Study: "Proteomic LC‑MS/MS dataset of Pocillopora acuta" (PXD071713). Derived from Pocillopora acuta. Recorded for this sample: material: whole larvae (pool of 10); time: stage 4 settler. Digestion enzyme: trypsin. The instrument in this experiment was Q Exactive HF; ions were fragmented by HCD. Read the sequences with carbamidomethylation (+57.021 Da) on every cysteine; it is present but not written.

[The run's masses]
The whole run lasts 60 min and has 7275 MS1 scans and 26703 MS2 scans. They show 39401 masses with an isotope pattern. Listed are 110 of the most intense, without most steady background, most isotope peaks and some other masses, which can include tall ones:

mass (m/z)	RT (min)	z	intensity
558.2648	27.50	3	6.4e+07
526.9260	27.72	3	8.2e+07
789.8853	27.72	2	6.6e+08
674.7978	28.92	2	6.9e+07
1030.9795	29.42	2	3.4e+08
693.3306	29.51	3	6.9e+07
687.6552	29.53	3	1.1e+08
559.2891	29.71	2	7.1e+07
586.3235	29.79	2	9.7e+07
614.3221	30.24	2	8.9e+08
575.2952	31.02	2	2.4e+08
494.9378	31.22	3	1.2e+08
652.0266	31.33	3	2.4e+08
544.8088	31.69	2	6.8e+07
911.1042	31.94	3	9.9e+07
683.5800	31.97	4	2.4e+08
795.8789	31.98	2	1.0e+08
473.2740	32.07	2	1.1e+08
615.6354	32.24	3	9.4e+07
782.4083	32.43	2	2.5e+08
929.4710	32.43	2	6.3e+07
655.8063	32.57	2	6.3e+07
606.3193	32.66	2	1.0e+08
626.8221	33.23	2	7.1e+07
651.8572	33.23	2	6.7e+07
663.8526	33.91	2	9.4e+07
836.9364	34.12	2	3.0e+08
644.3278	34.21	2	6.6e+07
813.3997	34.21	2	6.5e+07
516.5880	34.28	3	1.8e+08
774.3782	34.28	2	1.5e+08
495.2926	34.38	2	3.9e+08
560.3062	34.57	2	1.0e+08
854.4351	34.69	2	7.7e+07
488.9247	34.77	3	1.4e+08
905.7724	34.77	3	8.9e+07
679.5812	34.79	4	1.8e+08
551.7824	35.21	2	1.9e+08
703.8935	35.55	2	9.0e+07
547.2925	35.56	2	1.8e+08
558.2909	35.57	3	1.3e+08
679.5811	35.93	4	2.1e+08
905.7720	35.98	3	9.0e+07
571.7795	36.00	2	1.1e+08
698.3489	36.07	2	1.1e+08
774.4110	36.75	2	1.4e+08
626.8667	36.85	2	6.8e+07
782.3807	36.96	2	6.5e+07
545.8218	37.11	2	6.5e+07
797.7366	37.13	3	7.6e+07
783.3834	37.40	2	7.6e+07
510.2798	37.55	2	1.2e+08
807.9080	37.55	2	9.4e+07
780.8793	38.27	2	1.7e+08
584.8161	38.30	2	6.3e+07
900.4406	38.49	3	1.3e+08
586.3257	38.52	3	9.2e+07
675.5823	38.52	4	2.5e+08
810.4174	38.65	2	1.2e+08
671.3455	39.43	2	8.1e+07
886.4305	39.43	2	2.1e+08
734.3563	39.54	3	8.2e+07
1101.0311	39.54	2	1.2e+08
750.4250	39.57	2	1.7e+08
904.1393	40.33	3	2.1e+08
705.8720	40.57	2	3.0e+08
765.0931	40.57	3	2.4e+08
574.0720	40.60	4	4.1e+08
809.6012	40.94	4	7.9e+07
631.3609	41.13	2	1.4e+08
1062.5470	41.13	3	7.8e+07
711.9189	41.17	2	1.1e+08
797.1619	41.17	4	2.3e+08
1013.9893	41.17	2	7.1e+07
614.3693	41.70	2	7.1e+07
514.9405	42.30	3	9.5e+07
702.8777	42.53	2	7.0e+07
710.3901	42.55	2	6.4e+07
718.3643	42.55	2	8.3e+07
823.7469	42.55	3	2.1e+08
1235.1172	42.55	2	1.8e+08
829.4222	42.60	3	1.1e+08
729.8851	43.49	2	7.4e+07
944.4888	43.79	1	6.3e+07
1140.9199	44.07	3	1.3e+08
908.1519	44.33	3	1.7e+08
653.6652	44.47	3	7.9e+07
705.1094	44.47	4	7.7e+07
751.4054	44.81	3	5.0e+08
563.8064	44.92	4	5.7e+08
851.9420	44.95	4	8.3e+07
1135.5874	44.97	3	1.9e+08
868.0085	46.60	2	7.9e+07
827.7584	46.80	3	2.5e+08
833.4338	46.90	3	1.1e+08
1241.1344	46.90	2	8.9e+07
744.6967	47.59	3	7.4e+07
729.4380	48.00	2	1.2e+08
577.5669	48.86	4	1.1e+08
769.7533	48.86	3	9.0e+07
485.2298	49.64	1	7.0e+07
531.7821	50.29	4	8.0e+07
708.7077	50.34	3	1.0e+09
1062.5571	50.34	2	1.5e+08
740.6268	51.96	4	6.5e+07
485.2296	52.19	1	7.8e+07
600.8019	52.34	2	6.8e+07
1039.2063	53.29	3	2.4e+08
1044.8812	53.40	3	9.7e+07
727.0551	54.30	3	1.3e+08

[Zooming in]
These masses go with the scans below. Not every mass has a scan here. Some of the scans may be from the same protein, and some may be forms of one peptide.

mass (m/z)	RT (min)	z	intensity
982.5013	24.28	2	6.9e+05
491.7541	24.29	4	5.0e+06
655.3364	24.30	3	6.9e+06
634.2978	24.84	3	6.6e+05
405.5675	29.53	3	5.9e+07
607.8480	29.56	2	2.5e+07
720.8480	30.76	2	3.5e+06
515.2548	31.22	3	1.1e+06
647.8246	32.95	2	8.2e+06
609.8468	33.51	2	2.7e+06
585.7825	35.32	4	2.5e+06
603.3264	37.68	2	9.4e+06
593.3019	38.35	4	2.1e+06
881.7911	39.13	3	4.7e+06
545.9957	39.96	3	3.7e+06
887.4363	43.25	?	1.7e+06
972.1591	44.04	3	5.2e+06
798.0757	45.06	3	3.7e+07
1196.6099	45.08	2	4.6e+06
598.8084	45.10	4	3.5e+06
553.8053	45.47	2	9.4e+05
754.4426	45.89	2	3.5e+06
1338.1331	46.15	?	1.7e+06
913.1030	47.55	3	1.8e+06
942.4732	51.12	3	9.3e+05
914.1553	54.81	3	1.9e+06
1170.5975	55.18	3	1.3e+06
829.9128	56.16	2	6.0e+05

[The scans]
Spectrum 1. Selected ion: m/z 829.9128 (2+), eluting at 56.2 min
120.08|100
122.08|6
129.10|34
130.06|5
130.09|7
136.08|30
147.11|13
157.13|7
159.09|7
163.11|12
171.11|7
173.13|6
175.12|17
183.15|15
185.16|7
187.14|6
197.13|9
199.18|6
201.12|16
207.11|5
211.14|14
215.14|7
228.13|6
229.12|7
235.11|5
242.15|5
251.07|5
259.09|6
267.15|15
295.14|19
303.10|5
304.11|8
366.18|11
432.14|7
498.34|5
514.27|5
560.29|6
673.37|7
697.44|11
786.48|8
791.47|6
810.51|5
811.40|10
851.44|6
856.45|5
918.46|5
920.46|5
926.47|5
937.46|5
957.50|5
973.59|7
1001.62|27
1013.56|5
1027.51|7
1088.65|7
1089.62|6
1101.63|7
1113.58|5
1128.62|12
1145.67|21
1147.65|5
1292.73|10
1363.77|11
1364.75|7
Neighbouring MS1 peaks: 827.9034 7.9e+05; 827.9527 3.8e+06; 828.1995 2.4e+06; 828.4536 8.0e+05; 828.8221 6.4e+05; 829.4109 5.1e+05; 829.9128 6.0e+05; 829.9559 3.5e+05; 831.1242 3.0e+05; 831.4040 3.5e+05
Assignments:
| m/z | ion |
|---|---|
| 175.12 | y1 +R |
| 560.29 | y4 +HTF |
| 673.37 | y5 +I |
| 1128.62 | y9 |
| 303.10 | b2 +[+42.0106]-ME |
| 432.14 | b3 +E |
| 120.08 | immonium F |
Best match: [+42.0106]-MEEVDNIIIHTFR, probability 99%

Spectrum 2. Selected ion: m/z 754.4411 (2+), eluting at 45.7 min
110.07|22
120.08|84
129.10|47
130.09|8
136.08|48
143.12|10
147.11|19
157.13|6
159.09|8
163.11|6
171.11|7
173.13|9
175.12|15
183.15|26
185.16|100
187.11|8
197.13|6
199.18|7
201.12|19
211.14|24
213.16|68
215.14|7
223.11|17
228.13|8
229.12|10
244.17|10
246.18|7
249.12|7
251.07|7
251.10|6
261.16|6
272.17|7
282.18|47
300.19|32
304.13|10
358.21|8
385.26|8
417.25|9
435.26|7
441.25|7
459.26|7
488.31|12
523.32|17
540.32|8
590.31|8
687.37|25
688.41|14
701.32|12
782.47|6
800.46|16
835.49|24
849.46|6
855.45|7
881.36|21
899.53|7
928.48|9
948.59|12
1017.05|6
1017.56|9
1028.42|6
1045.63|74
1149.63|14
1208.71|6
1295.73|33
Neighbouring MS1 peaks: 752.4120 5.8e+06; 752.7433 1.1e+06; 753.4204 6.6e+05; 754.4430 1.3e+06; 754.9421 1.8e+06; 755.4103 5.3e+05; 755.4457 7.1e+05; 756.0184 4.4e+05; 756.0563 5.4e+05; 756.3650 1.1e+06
Assignments:
| m/z | ion |
|---|---|
| 147.11 | y1 +K |
| 246.18 | y2 +V |
| 488.31 | y4 +EI |
| 835.49 | y7 +FTV |
| 948.59 | y8 +L |
| 1045.63 | y9 +P |
| 523.32 | y9^2+ |
| 1295.73 | y11 +SY |
| 213.16 | b2 +IV |
| 300.19 | b3 +S |
| 1149.63 | b10 |
| 129.10 | y1-18 |
| 130.09 | y1-17 |
| 282.18 | b3-18 |
| 185.16 | a2 |
| 173.13 | TV-28 internal |
| 183.15 | PL-28 internal |
| 187.11 | VS internal |
| 201.12 | TV internal |
| 211.14 | PL internal |
| 229.12 | VE internal |
| 249.12 | FT internal |
| 261.16 | LF internal |
| 358.21 | PLF internal |
| 459.26 | PLFT internal |
| 687.37 | PLFTVE internal |
| 120.08 | immonium F |
| 136.08 | immonium Y |
Best match: IVSYPLFTVEIVK, probability 99%

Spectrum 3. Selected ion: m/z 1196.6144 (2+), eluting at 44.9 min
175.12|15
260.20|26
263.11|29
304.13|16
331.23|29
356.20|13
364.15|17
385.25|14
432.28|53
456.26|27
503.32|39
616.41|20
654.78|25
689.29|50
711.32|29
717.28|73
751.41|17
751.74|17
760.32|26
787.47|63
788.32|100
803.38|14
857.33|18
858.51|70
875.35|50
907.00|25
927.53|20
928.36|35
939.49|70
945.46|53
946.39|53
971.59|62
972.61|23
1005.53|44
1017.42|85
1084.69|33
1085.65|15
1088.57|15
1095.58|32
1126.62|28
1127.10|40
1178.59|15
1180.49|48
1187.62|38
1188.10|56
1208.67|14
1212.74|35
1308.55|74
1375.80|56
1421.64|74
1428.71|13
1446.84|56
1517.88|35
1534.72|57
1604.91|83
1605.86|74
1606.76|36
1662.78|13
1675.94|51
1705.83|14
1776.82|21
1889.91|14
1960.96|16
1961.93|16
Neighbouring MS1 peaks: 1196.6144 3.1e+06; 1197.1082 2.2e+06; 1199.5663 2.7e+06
Assignments:
| m/z | ion |
|---|---|
| 260.20 | y2 +IK |
| 331.23 | y3 +A |
| 432.28 | y4 +T |
| 503.32 | y5 +A |
| 616.41 | y6 +L |
| 787.47 | y8 +GN |
| 858.51 | y9 +A |
| 971.59 | y10 +L |
| 1084.69 | y11 +I |
| 1212.74 | y12 +Q |
| 1375.80 | y13 +Y |
| 1446.84 | y14 +A |
| 1517.88 | y15 +A |
| 1604.91 | y16 +S |
| 1675.94 | y17 +A |
| 907.00 | y18^2+ +H |
| 1088.57 | y21^2+ +FTD |
| 364.15 | b3 +SEF |
| 717.28 | b6 +TDH |
| 788.32 | b7 +A |
| 875.35 | b8 +S |
| 946.39 | b9 +A |
| 1017.42 | b10 +A |
| 1180.49 | b11 +Y |
| 1308.55 | b12 +Q |
| 654.78 | b12^2+ |
| 1421.64 | b13 +I |
| 711.32 | b13^2+ |
| 1534.72 | b14 +L |
| 803.38 | b15^2+ +A |
| 1662.78 | b16 +G |
| 1776.82 | b17 +N |
| 1889.91 | b18 +L |
| 945.46 | b18^2+ |
| 1960.96 | b19 +A |
| 857.33 | b8-18 |
| 689.29 | a6 |
| 1187.62 | prec-18^2+ |
| 1188.10 | prec-17^2+ |
| 356.20 | LAGN internal |
Best match: SEFTDHASAAYQILAGNLATAIK, probability 99%

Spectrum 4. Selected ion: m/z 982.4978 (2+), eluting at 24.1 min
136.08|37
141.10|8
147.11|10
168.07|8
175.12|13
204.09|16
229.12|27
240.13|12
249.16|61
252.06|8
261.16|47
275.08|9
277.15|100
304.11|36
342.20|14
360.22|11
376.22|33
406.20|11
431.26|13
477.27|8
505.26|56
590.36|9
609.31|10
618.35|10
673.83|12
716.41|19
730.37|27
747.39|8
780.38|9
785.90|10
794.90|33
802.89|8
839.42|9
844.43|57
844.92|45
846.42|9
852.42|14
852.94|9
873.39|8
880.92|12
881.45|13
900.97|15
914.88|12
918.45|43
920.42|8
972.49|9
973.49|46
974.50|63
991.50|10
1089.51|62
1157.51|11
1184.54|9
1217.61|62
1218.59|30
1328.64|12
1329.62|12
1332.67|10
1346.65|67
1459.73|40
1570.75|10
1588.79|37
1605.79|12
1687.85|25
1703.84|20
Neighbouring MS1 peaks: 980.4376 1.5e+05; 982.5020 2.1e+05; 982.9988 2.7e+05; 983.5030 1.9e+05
Assignments:
| m/z | ion |
|---|---|
| 147.11 | y1 +K |
| 261.16 | y3 +GG |
| 360.22 | y4 +V |
| 431.26 | y5 +A |
| 716.41 | y7 +RE |
| 974.50 | y9 +EE |
| 1089.51 | y10 +D |
| 1217.61 | y11 +K |
| 609.31 | y11^2+ |
| 1346.65 | y12 +E |
| 673.83 | y12^2+ |
| 1459.73 | y13 +I |
| 730.37 | y13^2+ |
| 1588.79 | y14 +E |
| 794.90 | y14^2+ |
| 1687.85 | y15 +V |
| 844.43 | y15^2+ |
| 900.97 | y16^2+ +L |
| 277.15 | b2 +YL |
| 376.22 | b3 +V |
| 505.26 | b4 +E |
| 618.35 | b5 +I |
| 747.39 | b6 +E |
| 802.89 | b13^2+ |
| 1703.84 | b14 +V |
| 852.42 | b14^2+ |
| 1328.64 | y12-18 |
| 1329.62 | y12-17 |
| 1570.75 | y14-18 |
| 785.90 | y14-18^2+ |
| 972.49 | b8-18 |
| 249.16 | a2 |
| 477.27 | a4 |
| 973.49 | prec-18^2+ |
| 229.12 | VE internal |
| 342.20 | LVE internal |
| 136.08 | immonium Y |
Best match: YLVEIEKDEEREAVGGK, probability 99%

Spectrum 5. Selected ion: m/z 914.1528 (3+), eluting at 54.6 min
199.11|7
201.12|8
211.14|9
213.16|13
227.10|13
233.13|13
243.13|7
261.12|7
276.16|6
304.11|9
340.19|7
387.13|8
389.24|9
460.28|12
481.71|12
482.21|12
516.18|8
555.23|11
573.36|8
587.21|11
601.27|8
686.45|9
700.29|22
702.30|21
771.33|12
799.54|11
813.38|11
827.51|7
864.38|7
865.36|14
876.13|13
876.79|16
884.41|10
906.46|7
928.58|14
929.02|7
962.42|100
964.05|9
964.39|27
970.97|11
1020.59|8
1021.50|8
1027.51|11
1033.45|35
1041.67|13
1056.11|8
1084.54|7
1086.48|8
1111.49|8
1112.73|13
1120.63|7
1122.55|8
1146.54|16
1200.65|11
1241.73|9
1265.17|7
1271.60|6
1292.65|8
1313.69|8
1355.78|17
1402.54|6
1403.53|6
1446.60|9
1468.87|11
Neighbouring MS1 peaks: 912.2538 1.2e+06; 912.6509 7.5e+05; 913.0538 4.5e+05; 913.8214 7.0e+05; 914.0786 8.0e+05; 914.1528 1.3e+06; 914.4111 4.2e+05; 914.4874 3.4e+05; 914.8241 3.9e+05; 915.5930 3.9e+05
Assignments:
| m/z | ion |
|---|---|
| 276.16 | y2 +EK |
| 389.24 | y3 +L |
| 460.28 | y4 +A |
| 573.36 | y5 +L |
| 686.45 | y6 +L |
| 799.54 | y7 +I |
| 928.58 | y8 +E |
| 1041.67 | y9 +L |
| 1241.73 | y11 +EA |
| 1355.78 | y12 +N |
| 1468.87 | y13 +L |
| 964.05 | y18^2+ |
| 1020.59 | y19^2+ +L |
| 1056.11 | y20^2+ +A |
| 1120.63 | y21^2+ +E |
| 1200.65 | y22^2+ +C |
| 1265.17 | y23^2+ +E |
| 1313.69 | y24^2+ +P |
| 876.13 | y24^3+ |
| 211.14 | b2 +IP |
| 340.19 | b3 +E |
| 700.29 | b6 +CEA |
| 813.38 | b7 +L |
| 884.41 | b8 +A |
| 1086.48 | b10 +SD |
| 1271.60 | b12 +GK |
| 906.46 | b17^2+ |
| 970.97 | b18^2+ +E |
| 1027.51 | b19^2+ +I |
| 482.21 | b4-18 |
| 516.18 | PECE internal |
Best match: IPECEALASDGKLNEALEILLALEK with an M+1 precursor, probability 99%

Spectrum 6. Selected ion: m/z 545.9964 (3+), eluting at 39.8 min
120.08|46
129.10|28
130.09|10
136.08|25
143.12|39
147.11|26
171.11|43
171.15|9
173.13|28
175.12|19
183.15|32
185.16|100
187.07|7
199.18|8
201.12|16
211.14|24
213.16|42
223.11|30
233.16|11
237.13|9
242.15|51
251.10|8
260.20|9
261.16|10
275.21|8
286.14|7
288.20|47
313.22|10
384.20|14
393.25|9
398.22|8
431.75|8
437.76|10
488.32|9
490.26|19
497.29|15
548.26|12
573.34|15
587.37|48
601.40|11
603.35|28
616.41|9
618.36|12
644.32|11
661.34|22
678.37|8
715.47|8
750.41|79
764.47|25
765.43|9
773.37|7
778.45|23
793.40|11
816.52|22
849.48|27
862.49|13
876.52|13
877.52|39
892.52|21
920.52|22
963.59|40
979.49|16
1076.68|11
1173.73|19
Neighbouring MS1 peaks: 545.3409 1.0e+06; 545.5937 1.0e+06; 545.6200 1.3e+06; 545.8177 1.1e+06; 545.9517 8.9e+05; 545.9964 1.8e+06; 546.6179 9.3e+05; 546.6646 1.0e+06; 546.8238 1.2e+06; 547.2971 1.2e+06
Against scan 2, the neutral mass is about 128.10 Da heavier. Recurring here: that scan's b2 and y1. Moved by the same mass, divided by the ion's charge: scan 2's y4 to 616.41 (y5 here), y7 to 963.59 (y8 here), y8 to 1076.68 (y9 here), y9 to 1173.73 (y10 here), y9^2+ to 587.37 (y10^2+ here).
Assignments:
| m/z | ion |
|---|---|
| 147.11 | y1 +K |
| 275.21 | y2 +K |
| 616.41 | y5 +EIV |
| 715.47 | y6 +V |
| 816.52 | y7 +T |
| 963.59 | y8 +F |
| 1076.68 | y9 +L |
| 1173.73 | y10 +P |
| 587.37 | y10^2+ |
| 213.16 | b2 +IV |
| 129.10 | y1-18 |
| 130.09 | y1-17 |
| 185.16 | a2 |
| 120.08 | immonium F |
| 136.08 | immonium Y |
Best match: IVSYPLFTVEIVKK, probability 99%
Looks chimeric with: VHFLM[+15.9949]EPFCVVLK (3+), giving b2 237.13, y2 260.20, b3 384.20, b4 497.29, y5 618.36, y6 765.43, b6 773.37, y7 862.49

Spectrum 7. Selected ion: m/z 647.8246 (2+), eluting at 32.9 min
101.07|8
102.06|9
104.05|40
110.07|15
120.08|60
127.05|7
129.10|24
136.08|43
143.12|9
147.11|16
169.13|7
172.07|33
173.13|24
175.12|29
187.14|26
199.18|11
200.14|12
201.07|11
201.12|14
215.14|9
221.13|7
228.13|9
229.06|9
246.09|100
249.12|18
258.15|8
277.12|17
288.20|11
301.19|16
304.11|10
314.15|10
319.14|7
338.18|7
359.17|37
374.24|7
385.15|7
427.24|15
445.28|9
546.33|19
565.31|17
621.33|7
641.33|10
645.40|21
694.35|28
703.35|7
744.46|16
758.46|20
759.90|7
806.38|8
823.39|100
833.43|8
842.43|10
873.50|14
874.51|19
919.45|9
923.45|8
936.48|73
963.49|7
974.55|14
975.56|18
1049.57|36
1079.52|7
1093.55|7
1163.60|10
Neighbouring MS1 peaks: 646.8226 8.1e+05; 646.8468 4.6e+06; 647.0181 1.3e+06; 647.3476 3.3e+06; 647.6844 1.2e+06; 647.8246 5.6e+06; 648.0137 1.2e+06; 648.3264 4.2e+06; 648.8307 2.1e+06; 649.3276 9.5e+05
Assignments:
| m/z | ion |
|---|---|
| 175.12 | y1 +R |
| 338.18 | y2 +Y |
| 565.31 | y4 +NI |
| 694.35 | y5 +E |
| 823.39 | y6 +E |
| 936.48 | y7 +I |
| 1049.57 | y8 +L |
| 1163.60 | y9 +N |
| 246.09 | b2 +MN |
| 359.17 | b3 +L |
| 919.45 | y7-17 |
| 229.06 | b2-17 |
| 200.14 | NL-28 internal |
| 228.13 | NL internal |
| 102.06 | immonium E |
| 104.05 | immonium M |
| 136.08 | immonium Y |
Best match: MNLIEENIYR, probability 99%
Looks chimeric with: GNFTEVVTANLK (2+), giving y1 147.11, b2 172.07, b3 319.14, y3 374.24, y4 445.28, y5 546.33, y6 645.40, y7 744.46, y8 873.50, y9 974.55

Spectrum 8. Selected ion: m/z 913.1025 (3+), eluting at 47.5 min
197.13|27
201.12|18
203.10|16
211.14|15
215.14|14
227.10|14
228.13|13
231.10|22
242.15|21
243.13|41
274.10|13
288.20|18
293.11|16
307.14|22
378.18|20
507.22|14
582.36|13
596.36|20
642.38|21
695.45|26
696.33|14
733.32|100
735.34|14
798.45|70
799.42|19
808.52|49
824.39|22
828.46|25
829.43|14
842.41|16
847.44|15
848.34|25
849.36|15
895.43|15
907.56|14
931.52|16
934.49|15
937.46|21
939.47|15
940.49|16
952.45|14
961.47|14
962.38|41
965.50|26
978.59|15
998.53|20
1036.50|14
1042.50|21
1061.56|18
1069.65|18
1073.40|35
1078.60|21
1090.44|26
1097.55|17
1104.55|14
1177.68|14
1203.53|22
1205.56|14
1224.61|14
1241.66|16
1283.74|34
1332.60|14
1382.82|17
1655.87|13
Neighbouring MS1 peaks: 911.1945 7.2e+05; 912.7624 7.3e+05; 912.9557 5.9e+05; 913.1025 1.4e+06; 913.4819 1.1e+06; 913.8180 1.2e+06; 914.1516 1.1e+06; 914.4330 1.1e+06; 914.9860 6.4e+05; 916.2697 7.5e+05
Assignments:
| m/z | ion |
|---|---|
| 307.14 | y2 +CK |
| 378.18 | y3 +A |
| 507.22 | y4 +E |
| 733.32 | y6 +PE |
| 848.34 | y7 +D |
| 962.38 | y8 +N |
| 1090.44 | y9 +Q |
| 1203.53 | y10 +I |
| 1332.60 | y11 +E |
| 582.36 | b6 |
| 931.52 | b9 +YSV |
| 1078.60 | b10 +F |
| 1241.66 | b11 +Y |
| 1073.40 | y9-17 |
| 1061.56 | b10-17 |
| 1224.61 | b11-17 |
| 242.15 | GLA internal |
Best match: LGLALNYSVFYYEIQNDPEEACK with an M+1 precursor, probability 99%

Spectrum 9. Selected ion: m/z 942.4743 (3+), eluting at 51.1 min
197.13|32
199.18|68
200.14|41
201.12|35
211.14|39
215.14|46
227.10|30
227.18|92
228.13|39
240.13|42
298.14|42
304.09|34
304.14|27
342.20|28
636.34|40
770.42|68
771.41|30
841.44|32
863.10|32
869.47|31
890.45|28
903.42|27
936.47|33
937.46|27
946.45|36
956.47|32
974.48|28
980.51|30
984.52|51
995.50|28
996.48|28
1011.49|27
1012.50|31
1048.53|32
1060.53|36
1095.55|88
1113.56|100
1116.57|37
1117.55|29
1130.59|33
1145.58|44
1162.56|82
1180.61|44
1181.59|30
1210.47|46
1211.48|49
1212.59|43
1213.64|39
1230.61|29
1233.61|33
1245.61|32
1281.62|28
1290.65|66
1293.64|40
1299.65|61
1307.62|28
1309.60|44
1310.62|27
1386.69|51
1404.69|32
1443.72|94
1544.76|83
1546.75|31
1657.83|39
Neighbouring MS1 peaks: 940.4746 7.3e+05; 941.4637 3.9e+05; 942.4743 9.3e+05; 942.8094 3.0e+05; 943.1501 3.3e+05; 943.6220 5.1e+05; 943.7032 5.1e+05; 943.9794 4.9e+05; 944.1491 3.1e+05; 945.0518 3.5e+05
Assignments:
| m/z | ion |
|---|---|
| 1162.56 | y11 |
| 1290.65 | y12 +K |
| 995.50 | y18^2+ |
| 1095.55 | y20^2+ +AE |
| 1180.61 | y22^2+ +AV |
| 1293.64 | y24^2+ +PE |
| 240.13 | b2 +[-17.0265]-QK |
| 636.34 | b6 |
| 1309.60 | b12 |
| 1048.53 | b19^2+ |
| 1386.69 | y13-17 |
| 1404.69 | b13-18 |
| 1281.62 | b24-18^2+ |
| 936.47 | prec-18^3+ |
| 298.14 | PEA internal |
| 342.20 | DLI internal |
Best match: [-17.0265]-QKPEAVAECVVDLIKDESTEAGQVVK, probability 90%

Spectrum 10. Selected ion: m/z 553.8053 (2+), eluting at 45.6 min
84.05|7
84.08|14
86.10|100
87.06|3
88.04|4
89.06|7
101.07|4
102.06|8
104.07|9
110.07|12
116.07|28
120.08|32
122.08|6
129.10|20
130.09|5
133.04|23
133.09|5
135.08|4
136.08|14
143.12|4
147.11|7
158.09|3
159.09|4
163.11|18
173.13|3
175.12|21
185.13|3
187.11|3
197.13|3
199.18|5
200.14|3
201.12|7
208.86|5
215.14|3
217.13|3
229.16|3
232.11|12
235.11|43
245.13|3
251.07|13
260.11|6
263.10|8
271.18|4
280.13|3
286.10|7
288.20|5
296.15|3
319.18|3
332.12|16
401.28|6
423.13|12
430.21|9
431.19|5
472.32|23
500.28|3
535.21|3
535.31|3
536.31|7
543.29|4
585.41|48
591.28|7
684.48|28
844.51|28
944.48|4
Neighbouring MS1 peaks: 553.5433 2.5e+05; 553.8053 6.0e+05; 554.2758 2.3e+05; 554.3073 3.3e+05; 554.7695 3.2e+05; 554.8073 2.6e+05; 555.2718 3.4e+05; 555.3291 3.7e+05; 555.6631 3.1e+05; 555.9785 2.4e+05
Assignments:
| m/z | ion |
|---|---|
| 175.12 | y1 +R |
| 288.20 | y2 +L |
| 401.28 | y3 +I |
| 472.32 | y4 +A |
| 585.41 | y5 +I |
| 684.48 | y6 +V |
| 844.51 | y7 +C |
| 263.10 | b2 +DF |
| 423.13 | b3 +C |
| 158.09 | y1-17 |
| 271.18 | y2-17 |
| 88.04 | a1 |
| 235.11 | a2 |
| 185.13 | IA internal |
| 232.11 | CV-28 internal |
| 260.11 | CV internal |
| 86.10 | immonium L/I |
| 120.08 | immonium F |
| 133.04 | immonium C(cam) |
Best match: DFCVIAILR, probability 99%

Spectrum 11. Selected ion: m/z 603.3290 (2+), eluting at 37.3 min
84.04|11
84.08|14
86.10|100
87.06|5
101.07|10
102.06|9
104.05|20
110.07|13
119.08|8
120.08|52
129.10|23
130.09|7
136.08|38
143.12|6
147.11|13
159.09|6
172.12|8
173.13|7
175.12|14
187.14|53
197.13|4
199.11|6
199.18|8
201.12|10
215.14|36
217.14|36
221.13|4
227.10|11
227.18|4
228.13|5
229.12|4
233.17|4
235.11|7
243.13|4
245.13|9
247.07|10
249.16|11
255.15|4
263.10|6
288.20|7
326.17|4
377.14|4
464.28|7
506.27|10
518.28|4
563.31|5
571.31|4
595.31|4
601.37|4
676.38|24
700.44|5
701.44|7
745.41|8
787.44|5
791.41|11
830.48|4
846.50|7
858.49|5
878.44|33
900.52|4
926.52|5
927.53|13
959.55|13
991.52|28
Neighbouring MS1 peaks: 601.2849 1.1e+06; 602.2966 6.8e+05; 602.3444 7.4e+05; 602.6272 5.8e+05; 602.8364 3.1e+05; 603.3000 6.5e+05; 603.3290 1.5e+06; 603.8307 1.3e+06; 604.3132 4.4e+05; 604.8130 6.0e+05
Assignments:
| m/z | ion |
|---|---|
| 175.12 | y1 +R |
| 506.27 | y4 +FSP |
| 676.38 | y6 +GI |
| 791.41 | y7 +D |
| 878.44 | y8 +S |
| 991.52 | y9 +L |
| 215.14 | b2 +TL |
| 255.15 | y2-17 |
| 197.13 | b2-18 |
| 187.14 | a2 |
| 173.13 | LS-28 internal |
| 199.18 | LL-28 internal |
| 201.12 | LS internal |
| 227.18 | LL internal |
| 235.11 | FS internal |
| 86.10 | immonium L/I |
| 120.08 | immonium F |
Best match: TLLSDGIFSPR, probability 99%

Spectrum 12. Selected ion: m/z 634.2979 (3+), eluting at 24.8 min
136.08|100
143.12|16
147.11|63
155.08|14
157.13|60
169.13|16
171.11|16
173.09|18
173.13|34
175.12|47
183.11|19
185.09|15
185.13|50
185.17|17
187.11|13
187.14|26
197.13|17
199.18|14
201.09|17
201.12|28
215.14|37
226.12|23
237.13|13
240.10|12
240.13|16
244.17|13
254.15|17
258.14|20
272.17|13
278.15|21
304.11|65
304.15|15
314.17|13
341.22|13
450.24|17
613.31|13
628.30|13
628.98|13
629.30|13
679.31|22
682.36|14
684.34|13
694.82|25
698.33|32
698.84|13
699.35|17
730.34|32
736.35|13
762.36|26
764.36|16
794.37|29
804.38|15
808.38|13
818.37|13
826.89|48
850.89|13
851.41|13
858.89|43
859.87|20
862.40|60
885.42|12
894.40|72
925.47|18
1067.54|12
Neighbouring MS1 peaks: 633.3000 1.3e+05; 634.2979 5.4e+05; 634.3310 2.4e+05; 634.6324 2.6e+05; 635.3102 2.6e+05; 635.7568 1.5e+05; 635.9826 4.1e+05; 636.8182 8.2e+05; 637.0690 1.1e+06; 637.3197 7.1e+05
Assignments:
| m/z | ion |
|---|---|
| 147.11 | y1 +K |
| 278.15 | y2 +M |
| 450.24 | y4 +TA |
| 694.82 | y11^2+ |
| 730.34 | y12^2+ +A |
| 794.37 | y13^2+ +Q |
| 858.89 | y14^2+ +E |
| 894.40 | y15^2+ +A |
| 185.13 | b2 +IA |
| 314.17 | b3 +E |
| 679.31 | y6-17 |
| 762.36 | y13-64^2+ |
| 826.89 | y14-64^2+ |
| 862.40 | y15-64^2+ |
| 157.13 | a2 |
| 628.30 | prec-18^3+ |
| 136.08 | immonium Y |
Best match: IAEQAERYEDM[+15.9949]VTAMK, probability 99%

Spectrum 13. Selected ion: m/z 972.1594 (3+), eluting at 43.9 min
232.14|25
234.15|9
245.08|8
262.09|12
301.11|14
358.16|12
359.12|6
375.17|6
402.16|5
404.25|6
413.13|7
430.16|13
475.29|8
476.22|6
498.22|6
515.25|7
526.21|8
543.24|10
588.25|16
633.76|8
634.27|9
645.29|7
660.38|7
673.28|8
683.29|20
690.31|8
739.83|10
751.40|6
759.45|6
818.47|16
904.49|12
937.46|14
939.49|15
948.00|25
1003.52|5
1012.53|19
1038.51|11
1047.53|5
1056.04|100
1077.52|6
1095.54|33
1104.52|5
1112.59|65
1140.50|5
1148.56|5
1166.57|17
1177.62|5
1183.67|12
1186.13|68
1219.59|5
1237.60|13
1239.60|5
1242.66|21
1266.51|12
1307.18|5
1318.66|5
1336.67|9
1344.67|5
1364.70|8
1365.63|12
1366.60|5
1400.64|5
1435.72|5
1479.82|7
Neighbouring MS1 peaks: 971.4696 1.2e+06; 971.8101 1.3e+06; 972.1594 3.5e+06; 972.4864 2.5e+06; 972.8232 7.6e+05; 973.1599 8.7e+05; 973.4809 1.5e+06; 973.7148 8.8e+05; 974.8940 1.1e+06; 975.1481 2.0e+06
Assignments: nothing assigned
Best match: not identified
Part of the spectrum fits: NM[+15.9949]ITGTSQADCAVLVVAAGTGEFEAGISK (3+), giving y2 234.15, b2 262.09, b3 375.17, y4 404.25, y5 475.29, b4 476.22, y7 751.40, y9 937.46, y10 1038.51, y11 1095.54, y12 1166.57, y13 1237.60, b12 1266.51, y14 1336.67

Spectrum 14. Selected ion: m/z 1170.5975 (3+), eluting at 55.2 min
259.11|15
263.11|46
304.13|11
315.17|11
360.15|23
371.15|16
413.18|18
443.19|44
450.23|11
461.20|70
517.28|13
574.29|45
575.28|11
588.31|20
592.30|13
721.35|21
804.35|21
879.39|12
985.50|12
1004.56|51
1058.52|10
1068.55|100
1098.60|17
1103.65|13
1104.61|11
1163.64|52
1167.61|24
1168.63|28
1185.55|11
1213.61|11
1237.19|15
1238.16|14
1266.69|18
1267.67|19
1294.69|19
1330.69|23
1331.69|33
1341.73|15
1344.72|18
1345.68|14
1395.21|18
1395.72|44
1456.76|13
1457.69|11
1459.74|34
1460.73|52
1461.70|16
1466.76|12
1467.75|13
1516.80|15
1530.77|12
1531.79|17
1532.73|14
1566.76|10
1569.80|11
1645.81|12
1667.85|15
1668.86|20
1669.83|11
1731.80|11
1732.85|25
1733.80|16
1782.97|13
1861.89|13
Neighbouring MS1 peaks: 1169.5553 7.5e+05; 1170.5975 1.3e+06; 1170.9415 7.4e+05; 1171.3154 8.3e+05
Assignments:
| m/z | ion |
|---|---|
| 517.28 | y7 |
| 588.31 | y8 +A |
| 1098.60 | y12 |
| 1213.61 | y13 +D |
| 1341.73 | y14 +K |
| 1456.76 | y15 +D |
| 1782.97 | y18 +NVL |
| 1163.64 | y23^2+ |
| 1237.19 | y24^2+ +F |
| 1344.72 | y26^2+ +TN |
| 1395.21 | y27^2+ +T |
| 1459.74 | y28^2+ +E |
| 592.30 | b5 |
| 721.35 | b6 +E |
| 259.11 | b2-18 |
| 360.15 | b3-18 |
| 461.20 | b4-18 |
| 574.29 | b5-18 |
| 1516.80 | b27-18^2+ |
| 1395.72 | y27^2+ 13C |
Best match: [+42.0106]-SFTTLETTNFPLYAVNVLDKDHFLIAGGGGAAK, probability 90%

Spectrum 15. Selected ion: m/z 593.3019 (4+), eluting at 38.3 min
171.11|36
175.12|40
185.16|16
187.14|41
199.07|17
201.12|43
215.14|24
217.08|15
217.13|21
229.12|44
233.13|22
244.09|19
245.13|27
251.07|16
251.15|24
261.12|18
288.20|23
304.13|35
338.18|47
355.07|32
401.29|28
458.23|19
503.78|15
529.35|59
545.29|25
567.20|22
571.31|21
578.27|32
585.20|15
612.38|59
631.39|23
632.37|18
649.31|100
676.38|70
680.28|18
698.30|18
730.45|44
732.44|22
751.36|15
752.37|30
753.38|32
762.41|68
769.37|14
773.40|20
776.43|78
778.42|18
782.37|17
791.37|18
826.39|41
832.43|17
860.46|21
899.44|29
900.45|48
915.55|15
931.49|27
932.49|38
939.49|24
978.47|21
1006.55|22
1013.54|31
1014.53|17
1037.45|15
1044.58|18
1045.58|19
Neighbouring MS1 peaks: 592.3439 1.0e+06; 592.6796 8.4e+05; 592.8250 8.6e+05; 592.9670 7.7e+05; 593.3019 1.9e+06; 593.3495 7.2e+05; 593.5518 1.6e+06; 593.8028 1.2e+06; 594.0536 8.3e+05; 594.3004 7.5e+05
Assignments:
| m/z | ion |
|---|---|
| 175.12 | y1 +R |
| 288.20 | y2 +L |
| 401.29 | y3 +L |
| 529.35 | y4 +Q |
| 676.38 | y5 +M[+15.9949] |
| 229.12 | b2 +LD |
| 1037.45 | b9 |
| 791.37 | b14^2+ |
| 612.38 | y5-64 |
| 782.37 | b14-18^2+ |
| 201.12 | a2 |
Best match: LDDAKEDSYKDSTLIM[+15.9949]QLLR, probability 90%
Looks chimeric with: KGVM[+15.9949]LSVEAIVENLKK (3+), giving y6 730.45, b8 860.46, b9 931.49, b10 1044.58

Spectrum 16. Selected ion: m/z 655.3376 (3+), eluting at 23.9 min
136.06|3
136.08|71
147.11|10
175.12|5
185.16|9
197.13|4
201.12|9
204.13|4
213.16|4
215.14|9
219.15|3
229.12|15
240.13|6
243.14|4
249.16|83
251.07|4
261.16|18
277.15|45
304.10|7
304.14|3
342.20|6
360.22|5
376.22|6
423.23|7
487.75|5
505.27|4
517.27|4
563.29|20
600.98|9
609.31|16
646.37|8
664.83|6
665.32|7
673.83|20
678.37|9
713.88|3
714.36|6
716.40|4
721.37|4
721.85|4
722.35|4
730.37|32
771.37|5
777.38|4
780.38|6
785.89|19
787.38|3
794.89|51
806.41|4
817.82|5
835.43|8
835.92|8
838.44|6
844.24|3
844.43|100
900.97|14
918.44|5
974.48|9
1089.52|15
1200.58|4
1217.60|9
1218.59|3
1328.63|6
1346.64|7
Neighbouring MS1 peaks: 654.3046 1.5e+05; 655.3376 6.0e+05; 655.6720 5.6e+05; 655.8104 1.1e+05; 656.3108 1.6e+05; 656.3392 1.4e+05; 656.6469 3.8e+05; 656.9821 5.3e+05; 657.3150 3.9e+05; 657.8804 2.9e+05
Same neutral mass as scan 4, in a different charge state and at about the same time. Shared peaks include that scan's y11, y11^2+, y12, y12^2+, y13^2+, y14^2+, y15^2+ and y16^2+.
Assignments:
| m/z | ion |
|---|---|
| 147.11 | y1 +K |
| 204.13 | y2 +G |
| 261.16 | y3 +G |
| 360.22 | y4 +V |
| 716.40 | y7 +REA |
| 423.23 | y8^2+ +E |
| 974.48 | y9 +E |
| 487.75 | y9^2+ |
| 1089.52 | y10 +D |
| 1217.60 | y11 +K |
| 609.31 | y11^2+ |
| 1346.64 | y12 +E |
| 673.83 | y12^2+ |
| 730.37 | y13^2+ +I |
| 794.89 | y14^2+ +E |
| 844.43 | y15^2+ +V |
| 563.29 | y15^3+ |
| 900.97 | y16^2+ +L |
| 600.98 | y16^3+ |
| 277.15 | b2 +YL |
| 376.22 | b3 +V |
| 505.27 | b4 +E |
| 1200.58 | y11-17 |
| 1328.63 | y12-18 |
| 664.83 | y12-18^2+ |
| 665.32 | y12-17^2+ |
| 721.37 | y13-18^2+ |
| 721.85 | y13-17^2+ |
| 785.89 | y14-18^2+ |
| 835.43 | y15-18^2+ |
| 835.92 | y15-17^2+ |
| 249.16 | a2 |
| 185.16 | LV-28 internal |
| 201.12 | VE-28 internal |
| 213.16 | LV internal |
| 215.14 | EI-28 internal |
| 229.12 | VE internal |
| 243.14 | EI internal |
| 342.20 | LVE internal |
| 136.08 | immonium Y |
| 722.35 | y13-17^2+ 13C |
Best match: YLVEIEKDEEREAVGGK, probability 99%

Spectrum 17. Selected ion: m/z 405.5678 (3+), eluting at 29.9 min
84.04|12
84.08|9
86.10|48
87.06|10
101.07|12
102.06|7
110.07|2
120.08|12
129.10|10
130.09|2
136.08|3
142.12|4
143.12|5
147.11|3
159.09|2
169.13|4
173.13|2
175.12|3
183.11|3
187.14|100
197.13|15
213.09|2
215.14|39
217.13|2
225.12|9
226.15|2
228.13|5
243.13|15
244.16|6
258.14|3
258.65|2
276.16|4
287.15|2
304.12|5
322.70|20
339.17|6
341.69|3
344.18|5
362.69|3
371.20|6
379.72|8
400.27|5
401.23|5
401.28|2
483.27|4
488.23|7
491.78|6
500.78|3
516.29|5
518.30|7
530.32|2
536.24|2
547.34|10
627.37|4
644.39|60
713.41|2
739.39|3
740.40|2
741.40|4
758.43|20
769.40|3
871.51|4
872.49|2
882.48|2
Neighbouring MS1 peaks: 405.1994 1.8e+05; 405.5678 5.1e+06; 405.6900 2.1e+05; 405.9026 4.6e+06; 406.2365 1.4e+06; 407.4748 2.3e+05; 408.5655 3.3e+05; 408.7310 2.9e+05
Assignments:
| m/z | ion |
|---|---|
| 175.12 | y1 +R |
| 758.43 | y6 |
| 379.72 | y6^2+ |
| 871.51 | y7 +L |
| 500.78 | y8^2+ +E |
| 215.14 | b2 +TL |
| 344.18 | b3 +E |
| 371.20 | y6-17^2+ |
| 491.78 | y8-18^2+ |
| 197.13 | b2-18 |
| 187.14 | a2 |
| 225.12 | LE-18 internal |
| 228.13 | VQ internal |
| 243.13 | LE internal |
| 84.04 | immonium E-18 |
| 86.10 | immonium L/I |
| 101.07 | immonium Q |
| 102.06 | immonium E |
| 159.09 | immonium W |
Best match: TLELGVQWLR, probability 98%

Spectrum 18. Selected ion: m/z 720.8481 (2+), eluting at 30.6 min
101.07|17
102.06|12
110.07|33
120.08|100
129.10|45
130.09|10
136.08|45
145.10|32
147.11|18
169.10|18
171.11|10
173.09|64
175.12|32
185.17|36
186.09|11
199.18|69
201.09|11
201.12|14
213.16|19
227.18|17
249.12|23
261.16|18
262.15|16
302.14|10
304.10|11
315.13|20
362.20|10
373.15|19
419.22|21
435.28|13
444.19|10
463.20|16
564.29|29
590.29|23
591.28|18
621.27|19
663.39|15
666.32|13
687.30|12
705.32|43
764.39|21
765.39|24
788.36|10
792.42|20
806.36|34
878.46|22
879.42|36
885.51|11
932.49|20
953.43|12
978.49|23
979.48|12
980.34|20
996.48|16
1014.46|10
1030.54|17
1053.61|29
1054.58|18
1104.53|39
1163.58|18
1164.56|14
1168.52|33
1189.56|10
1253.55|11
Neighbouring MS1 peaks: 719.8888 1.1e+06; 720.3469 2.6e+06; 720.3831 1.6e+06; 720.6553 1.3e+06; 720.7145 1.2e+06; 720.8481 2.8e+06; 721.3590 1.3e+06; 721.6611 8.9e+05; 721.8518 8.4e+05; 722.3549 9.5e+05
Assignments: nothing assigned
Best match: no reliable match

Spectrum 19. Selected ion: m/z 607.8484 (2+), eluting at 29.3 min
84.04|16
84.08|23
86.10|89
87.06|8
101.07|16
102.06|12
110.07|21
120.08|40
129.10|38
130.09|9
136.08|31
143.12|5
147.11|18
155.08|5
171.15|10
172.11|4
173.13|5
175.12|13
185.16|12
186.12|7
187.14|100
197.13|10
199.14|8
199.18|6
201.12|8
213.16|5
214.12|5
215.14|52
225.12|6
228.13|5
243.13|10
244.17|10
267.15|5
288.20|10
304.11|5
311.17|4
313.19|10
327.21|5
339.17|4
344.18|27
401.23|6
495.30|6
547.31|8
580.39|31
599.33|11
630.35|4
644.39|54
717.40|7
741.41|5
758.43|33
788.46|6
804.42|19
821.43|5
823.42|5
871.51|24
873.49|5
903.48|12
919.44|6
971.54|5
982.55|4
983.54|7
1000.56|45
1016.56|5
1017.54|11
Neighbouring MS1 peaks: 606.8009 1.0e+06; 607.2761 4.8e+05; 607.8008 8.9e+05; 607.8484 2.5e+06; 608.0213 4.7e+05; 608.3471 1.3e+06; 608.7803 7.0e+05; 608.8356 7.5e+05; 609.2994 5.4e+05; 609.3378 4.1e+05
The same neutral mass as scan 17, at another charge. Shared peaks include scan 17's b2, b3, y1, y6 and y7.
Assignments:
| m/z | ion |
|---|---|
| 175.12 | y1 +R |
| 288.20 | y2 +L |
| 758.43 | y6 |
| 871.51 | y7 +L |
| 1000.56 | y8 +E |
| 215.14 | b2 +TL |
| 344.18 | b3 +E |
| 982.55 | y8-18 |
| 983.54 | y8-17 |
| 197.13 | b2-18 |
| 187.14 | a2 |
| 599.33 | prec-17^2+ |
| 225.12 | LE-18 internal |
| 228.13 | VQ internal |
| 243.13 | LE internal |
| 84.04 | immonium E-18 |
| 86.10 | immonium L/I |
| 101.07 | immonium Q |
| 102.06 | immonium E |
Best match: TLELGVQWLR, probability 99%

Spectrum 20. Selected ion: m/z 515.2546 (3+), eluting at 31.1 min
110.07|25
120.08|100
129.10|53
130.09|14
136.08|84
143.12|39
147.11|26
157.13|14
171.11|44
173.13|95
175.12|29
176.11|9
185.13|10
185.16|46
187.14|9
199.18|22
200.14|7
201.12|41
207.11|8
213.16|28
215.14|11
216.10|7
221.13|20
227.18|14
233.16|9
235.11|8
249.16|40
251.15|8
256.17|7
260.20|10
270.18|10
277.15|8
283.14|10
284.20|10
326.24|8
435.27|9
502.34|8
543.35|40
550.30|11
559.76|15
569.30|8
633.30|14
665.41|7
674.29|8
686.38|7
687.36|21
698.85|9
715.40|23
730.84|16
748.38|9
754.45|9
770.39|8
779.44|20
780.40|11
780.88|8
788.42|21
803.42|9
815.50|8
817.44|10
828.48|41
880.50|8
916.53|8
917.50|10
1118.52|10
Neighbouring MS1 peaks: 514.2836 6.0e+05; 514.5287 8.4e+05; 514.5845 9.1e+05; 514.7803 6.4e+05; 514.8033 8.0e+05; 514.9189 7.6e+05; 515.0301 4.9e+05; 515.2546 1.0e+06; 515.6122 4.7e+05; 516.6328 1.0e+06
Assignments:
| m/z | ion |
|---|---|
| 175.12 | y1 +R |
| 435.27 | y3 +FI |
| 550.30 | y4 +D |
| 687.36 | y5 +H |
| 1118.52 | y9 |
| 559.76 | y9^2+ |
| 633.30 | y10^2+ +F |
| 277.15 | b2 +LY |
| 770.39 | y6-18 |
| 249.16 | a2 |
| 110.07 | immonium H |
| 120.08 | immonium F |
| 136.08 | immonium Y |
Best match: LYFSDQTHDFIR with an M+2 precursor, probability 95%

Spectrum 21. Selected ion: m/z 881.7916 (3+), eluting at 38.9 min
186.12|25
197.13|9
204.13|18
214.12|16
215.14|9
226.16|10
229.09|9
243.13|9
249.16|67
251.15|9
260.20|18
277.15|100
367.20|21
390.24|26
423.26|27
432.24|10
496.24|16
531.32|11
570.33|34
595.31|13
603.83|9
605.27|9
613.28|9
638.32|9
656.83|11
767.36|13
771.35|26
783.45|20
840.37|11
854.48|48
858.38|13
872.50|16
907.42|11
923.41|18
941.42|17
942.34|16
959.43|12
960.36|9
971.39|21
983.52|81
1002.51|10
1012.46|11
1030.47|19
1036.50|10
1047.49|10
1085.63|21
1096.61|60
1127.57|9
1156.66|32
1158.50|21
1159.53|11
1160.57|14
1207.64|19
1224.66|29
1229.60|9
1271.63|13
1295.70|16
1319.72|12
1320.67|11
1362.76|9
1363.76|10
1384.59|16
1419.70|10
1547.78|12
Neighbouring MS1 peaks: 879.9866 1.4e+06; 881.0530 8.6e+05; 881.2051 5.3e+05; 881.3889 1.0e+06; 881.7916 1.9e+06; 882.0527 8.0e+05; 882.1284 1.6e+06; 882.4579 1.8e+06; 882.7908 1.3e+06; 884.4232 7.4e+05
Assignments:
| m/z | ion |
|---|---|
| 260.20 | y2 +LK |
| 423.26 | y3 +Y |
| 570.33 | y4 +F |
| 783.45 | y6 +NV |
| 854.48 | y7 +A |
| 983.52 | y8 +E |
| 1096.61 | y9 +L |
| 1224.66 | y10 +Q |
| 1295.70 | y11 +A |
| 1127.57 | y20^2+ |
| 277.15 | b2 +YL |
| 390.24 | b3 +L |
| 1002.51 | b8 |
| 1160.57 | b10 +GT |
| 1419.70 | b13 +STA |
| 1207.64 | y10-17 |
| 603.83 | y10-18^2+ |
| 1229.60 | b11-18 |
| 249.16 | a2 |
| 186.12 | NV-28 internal |
| 214.12 | NV internal |
| 215.14 | LE-28 internal |
| 226.16 | PK internal |
| 243.13 | LE internal |
| 613.28 | PKEEE internal |
Best match: YLLPKEEEGTSTAQLEANVFYLK, probability 99%

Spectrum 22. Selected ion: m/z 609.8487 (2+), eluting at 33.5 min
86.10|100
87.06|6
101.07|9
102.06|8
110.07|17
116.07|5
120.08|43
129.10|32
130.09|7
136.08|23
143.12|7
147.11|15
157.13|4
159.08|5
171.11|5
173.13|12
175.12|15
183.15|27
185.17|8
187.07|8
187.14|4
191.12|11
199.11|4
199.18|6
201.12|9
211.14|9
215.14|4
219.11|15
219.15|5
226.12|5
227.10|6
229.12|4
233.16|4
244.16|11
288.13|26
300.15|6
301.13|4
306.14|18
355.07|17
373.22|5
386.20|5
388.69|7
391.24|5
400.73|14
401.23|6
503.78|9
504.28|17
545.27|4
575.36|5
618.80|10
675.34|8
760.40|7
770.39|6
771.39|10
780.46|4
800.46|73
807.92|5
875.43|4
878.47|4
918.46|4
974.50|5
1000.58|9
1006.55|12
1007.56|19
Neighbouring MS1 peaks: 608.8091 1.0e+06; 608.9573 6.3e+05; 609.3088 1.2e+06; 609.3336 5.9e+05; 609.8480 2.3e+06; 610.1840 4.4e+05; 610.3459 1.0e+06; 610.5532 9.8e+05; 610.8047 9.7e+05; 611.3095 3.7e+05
Assignments:
| m/z | ion |
|---|---|
| 175.12 | y1 +R |
| 800.46 | y7 |
| 400.73 | y7^2+ |
| 1000.58 | y9 +SI |
| 219.11 | b2 +FA |
| 306.14 | b3 +S |
| 288.13 | b3-18 |
| 191.12 | a2 |
| 159.08 | AS internal |
| 173.13 | SI-28 internal |
| 183.15 | IP-28 internal |
| 187.14 | LT-28 internal |
| 201.12 | SI internal |
| 211.14 | IP internal |
| 215.14 | LT internal |
| 226.12 | PQ internal |
| 86.10 | immonium L/I |
| 101.07 | immonium Q |
| 120.08 | immonium F |
Best match: FASIPQLTVSR, probability 99%

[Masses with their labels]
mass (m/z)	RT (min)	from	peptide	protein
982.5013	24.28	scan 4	YLVEIEKDEEREAVGGK	14-3-3 domain-containing protein (A0A3M6TLH9)
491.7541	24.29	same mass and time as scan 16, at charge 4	YLVEIEKDEEREAVGGK	14-3-3 domain-containing protein (A0A3M6TLH9)
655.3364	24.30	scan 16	YLVEIEKDEEREAVGGK	14-3-3 domain-containing protein (A0A3M6TLH9)
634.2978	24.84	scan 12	IAEQAERYEDM[+15.9949]VTAMK	14-3-3 domain-containing protein (A0A3M6TLH9)
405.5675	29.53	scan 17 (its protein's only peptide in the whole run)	TLELGVQWLR	Enoyl reductase (ER) domain-containing protein (A0A3M6V5L2) (rests on one peptide)
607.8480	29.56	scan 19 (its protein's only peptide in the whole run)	TLELGVQWLR	Enoyl reductase (ER) domain-containing protein (A0A3M6V5L2) (rests on one peptide)
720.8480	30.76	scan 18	unknown	-
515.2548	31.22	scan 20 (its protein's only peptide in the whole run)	LYFSDQTHDFIR with an M+2 precursor	Uncharacterized protein (A0A3M6UYE5) (rests on one peptide)
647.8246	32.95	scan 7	MNLIEENIYR	14-3-3 domain-containing protein (A0A3M6TLH9)
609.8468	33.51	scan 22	FASIPQLTVSR	START domain-containing protein (A0A3M6UZP9)
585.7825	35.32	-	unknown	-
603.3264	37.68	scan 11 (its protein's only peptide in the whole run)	TLLSDGIFSPR	Uncharacterized protein (A0A3M6UYE5) (rests on one peptide)
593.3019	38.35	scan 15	LDDAKEDSYKDSTLIM[+15.9949]QLLR	14-3-3 domain-containing protein (A0A3M6TLH9)
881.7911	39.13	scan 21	YLLPKEEEGTSTAQLEANVFYLK	14-3-3 domain-containing protein (A0A3M6TLH9)
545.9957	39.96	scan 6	IVSYPLFTVEIVKK	Complement component 1 Q subcomponent-binding protein, mitochondrial (A0A3M6UE96)
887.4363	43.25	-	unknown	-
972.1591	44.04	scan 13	unknown	-
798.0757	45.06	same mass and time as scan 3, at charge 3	SEFTDHASAAYQILAGNLATAIK	Uncharacterized protein (A0A3M6TZ40)
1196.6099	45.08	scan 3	SEFTDHASAAYQILAGNLATAIK	Uncharacterized protein (A0A3M6TZ40)
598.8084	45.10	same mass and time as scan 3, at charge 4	SEFTDHASAAYQILAGNLATAIK	Uncharacterized protein (A0A3M6TZ40)
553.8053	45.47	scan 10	DFCVIAILR	START domain-containing protein (A0A3M6UZP9)
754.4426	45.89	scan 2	IVSYPLFTVEIVK	Complement component 1 Q subcomponent-binding protein, mitochondrial (A0A3M6UE96)
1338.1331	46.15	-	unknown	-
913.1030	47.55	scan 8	LGLALNYSVFYYEIQNDPEEACK with an M+1 precursor	14-3-3 domain-containing protein (A0A3M6TLH9)
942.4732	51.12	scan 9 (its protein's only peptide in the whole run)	[-17.0265]-QKPEAVAECVVDLIKDESTEAGQVVK	15-hydroxyprostaglandin dehydrogenase [NAD(+)] (A0A3M6USQ8) (rests on one peptide)
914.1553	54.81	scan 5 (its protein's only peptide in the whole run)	IPECEALASDGKLNEALEILLALEK with an M+1 precursor	PCI domain-containing protein (A0A3M6UQ20) (rests on one peptide)
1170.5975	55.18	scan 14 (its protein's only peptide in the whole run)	[+42.0106]-SFTTLETTNFPLYAVNVLDKDHFLIAGGGGAAK	Uncharacterized protein (A0A3M6V110) (rests on one peptide)
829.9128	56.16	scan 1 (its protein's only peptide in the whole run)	[+42.0106]-MEEVDNIIIHTFR	Coiled-coil domain-containing protein 22 homolog (A0AAU9W575) (rests on one peptide)

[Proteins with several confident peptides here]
- Scans 2 and 6: 2 peptides of Complement component 1 Q subcomponent-binding protein, mitochondrial (pdam_00003686, A0A3M6UE96, Pocillopora damicornis). These scans cover residues 239-252 of its 357 residues.
- Scans 4, 7, 8, 12, 15, 16 and 21: 6 peptides of 14-3-3 domain-containing protein (pdam_00009842, A0A3M6TLH9, Pocillopora damicornis). These scans cover residues 210-229, 257-266, 269-284, 367-389, 397-413 and 437-459 of its 507 residues.
- Scans 10 and 22: 2 peptides of START domain-containing protein (pdam_00021868, A0A3M6UZP9, Pocillopora damicornis). These scans cover residues 211-221 and 414-422 of its 832 residues.
- Scans 11 and 20: 2 peptides of Uncharacterized protein (pdam_00000116, A0A3M6UYE5, Pocillopora damicornis). These scans cover residues 2643-2653 and 3341-3352 of its 4171 residues.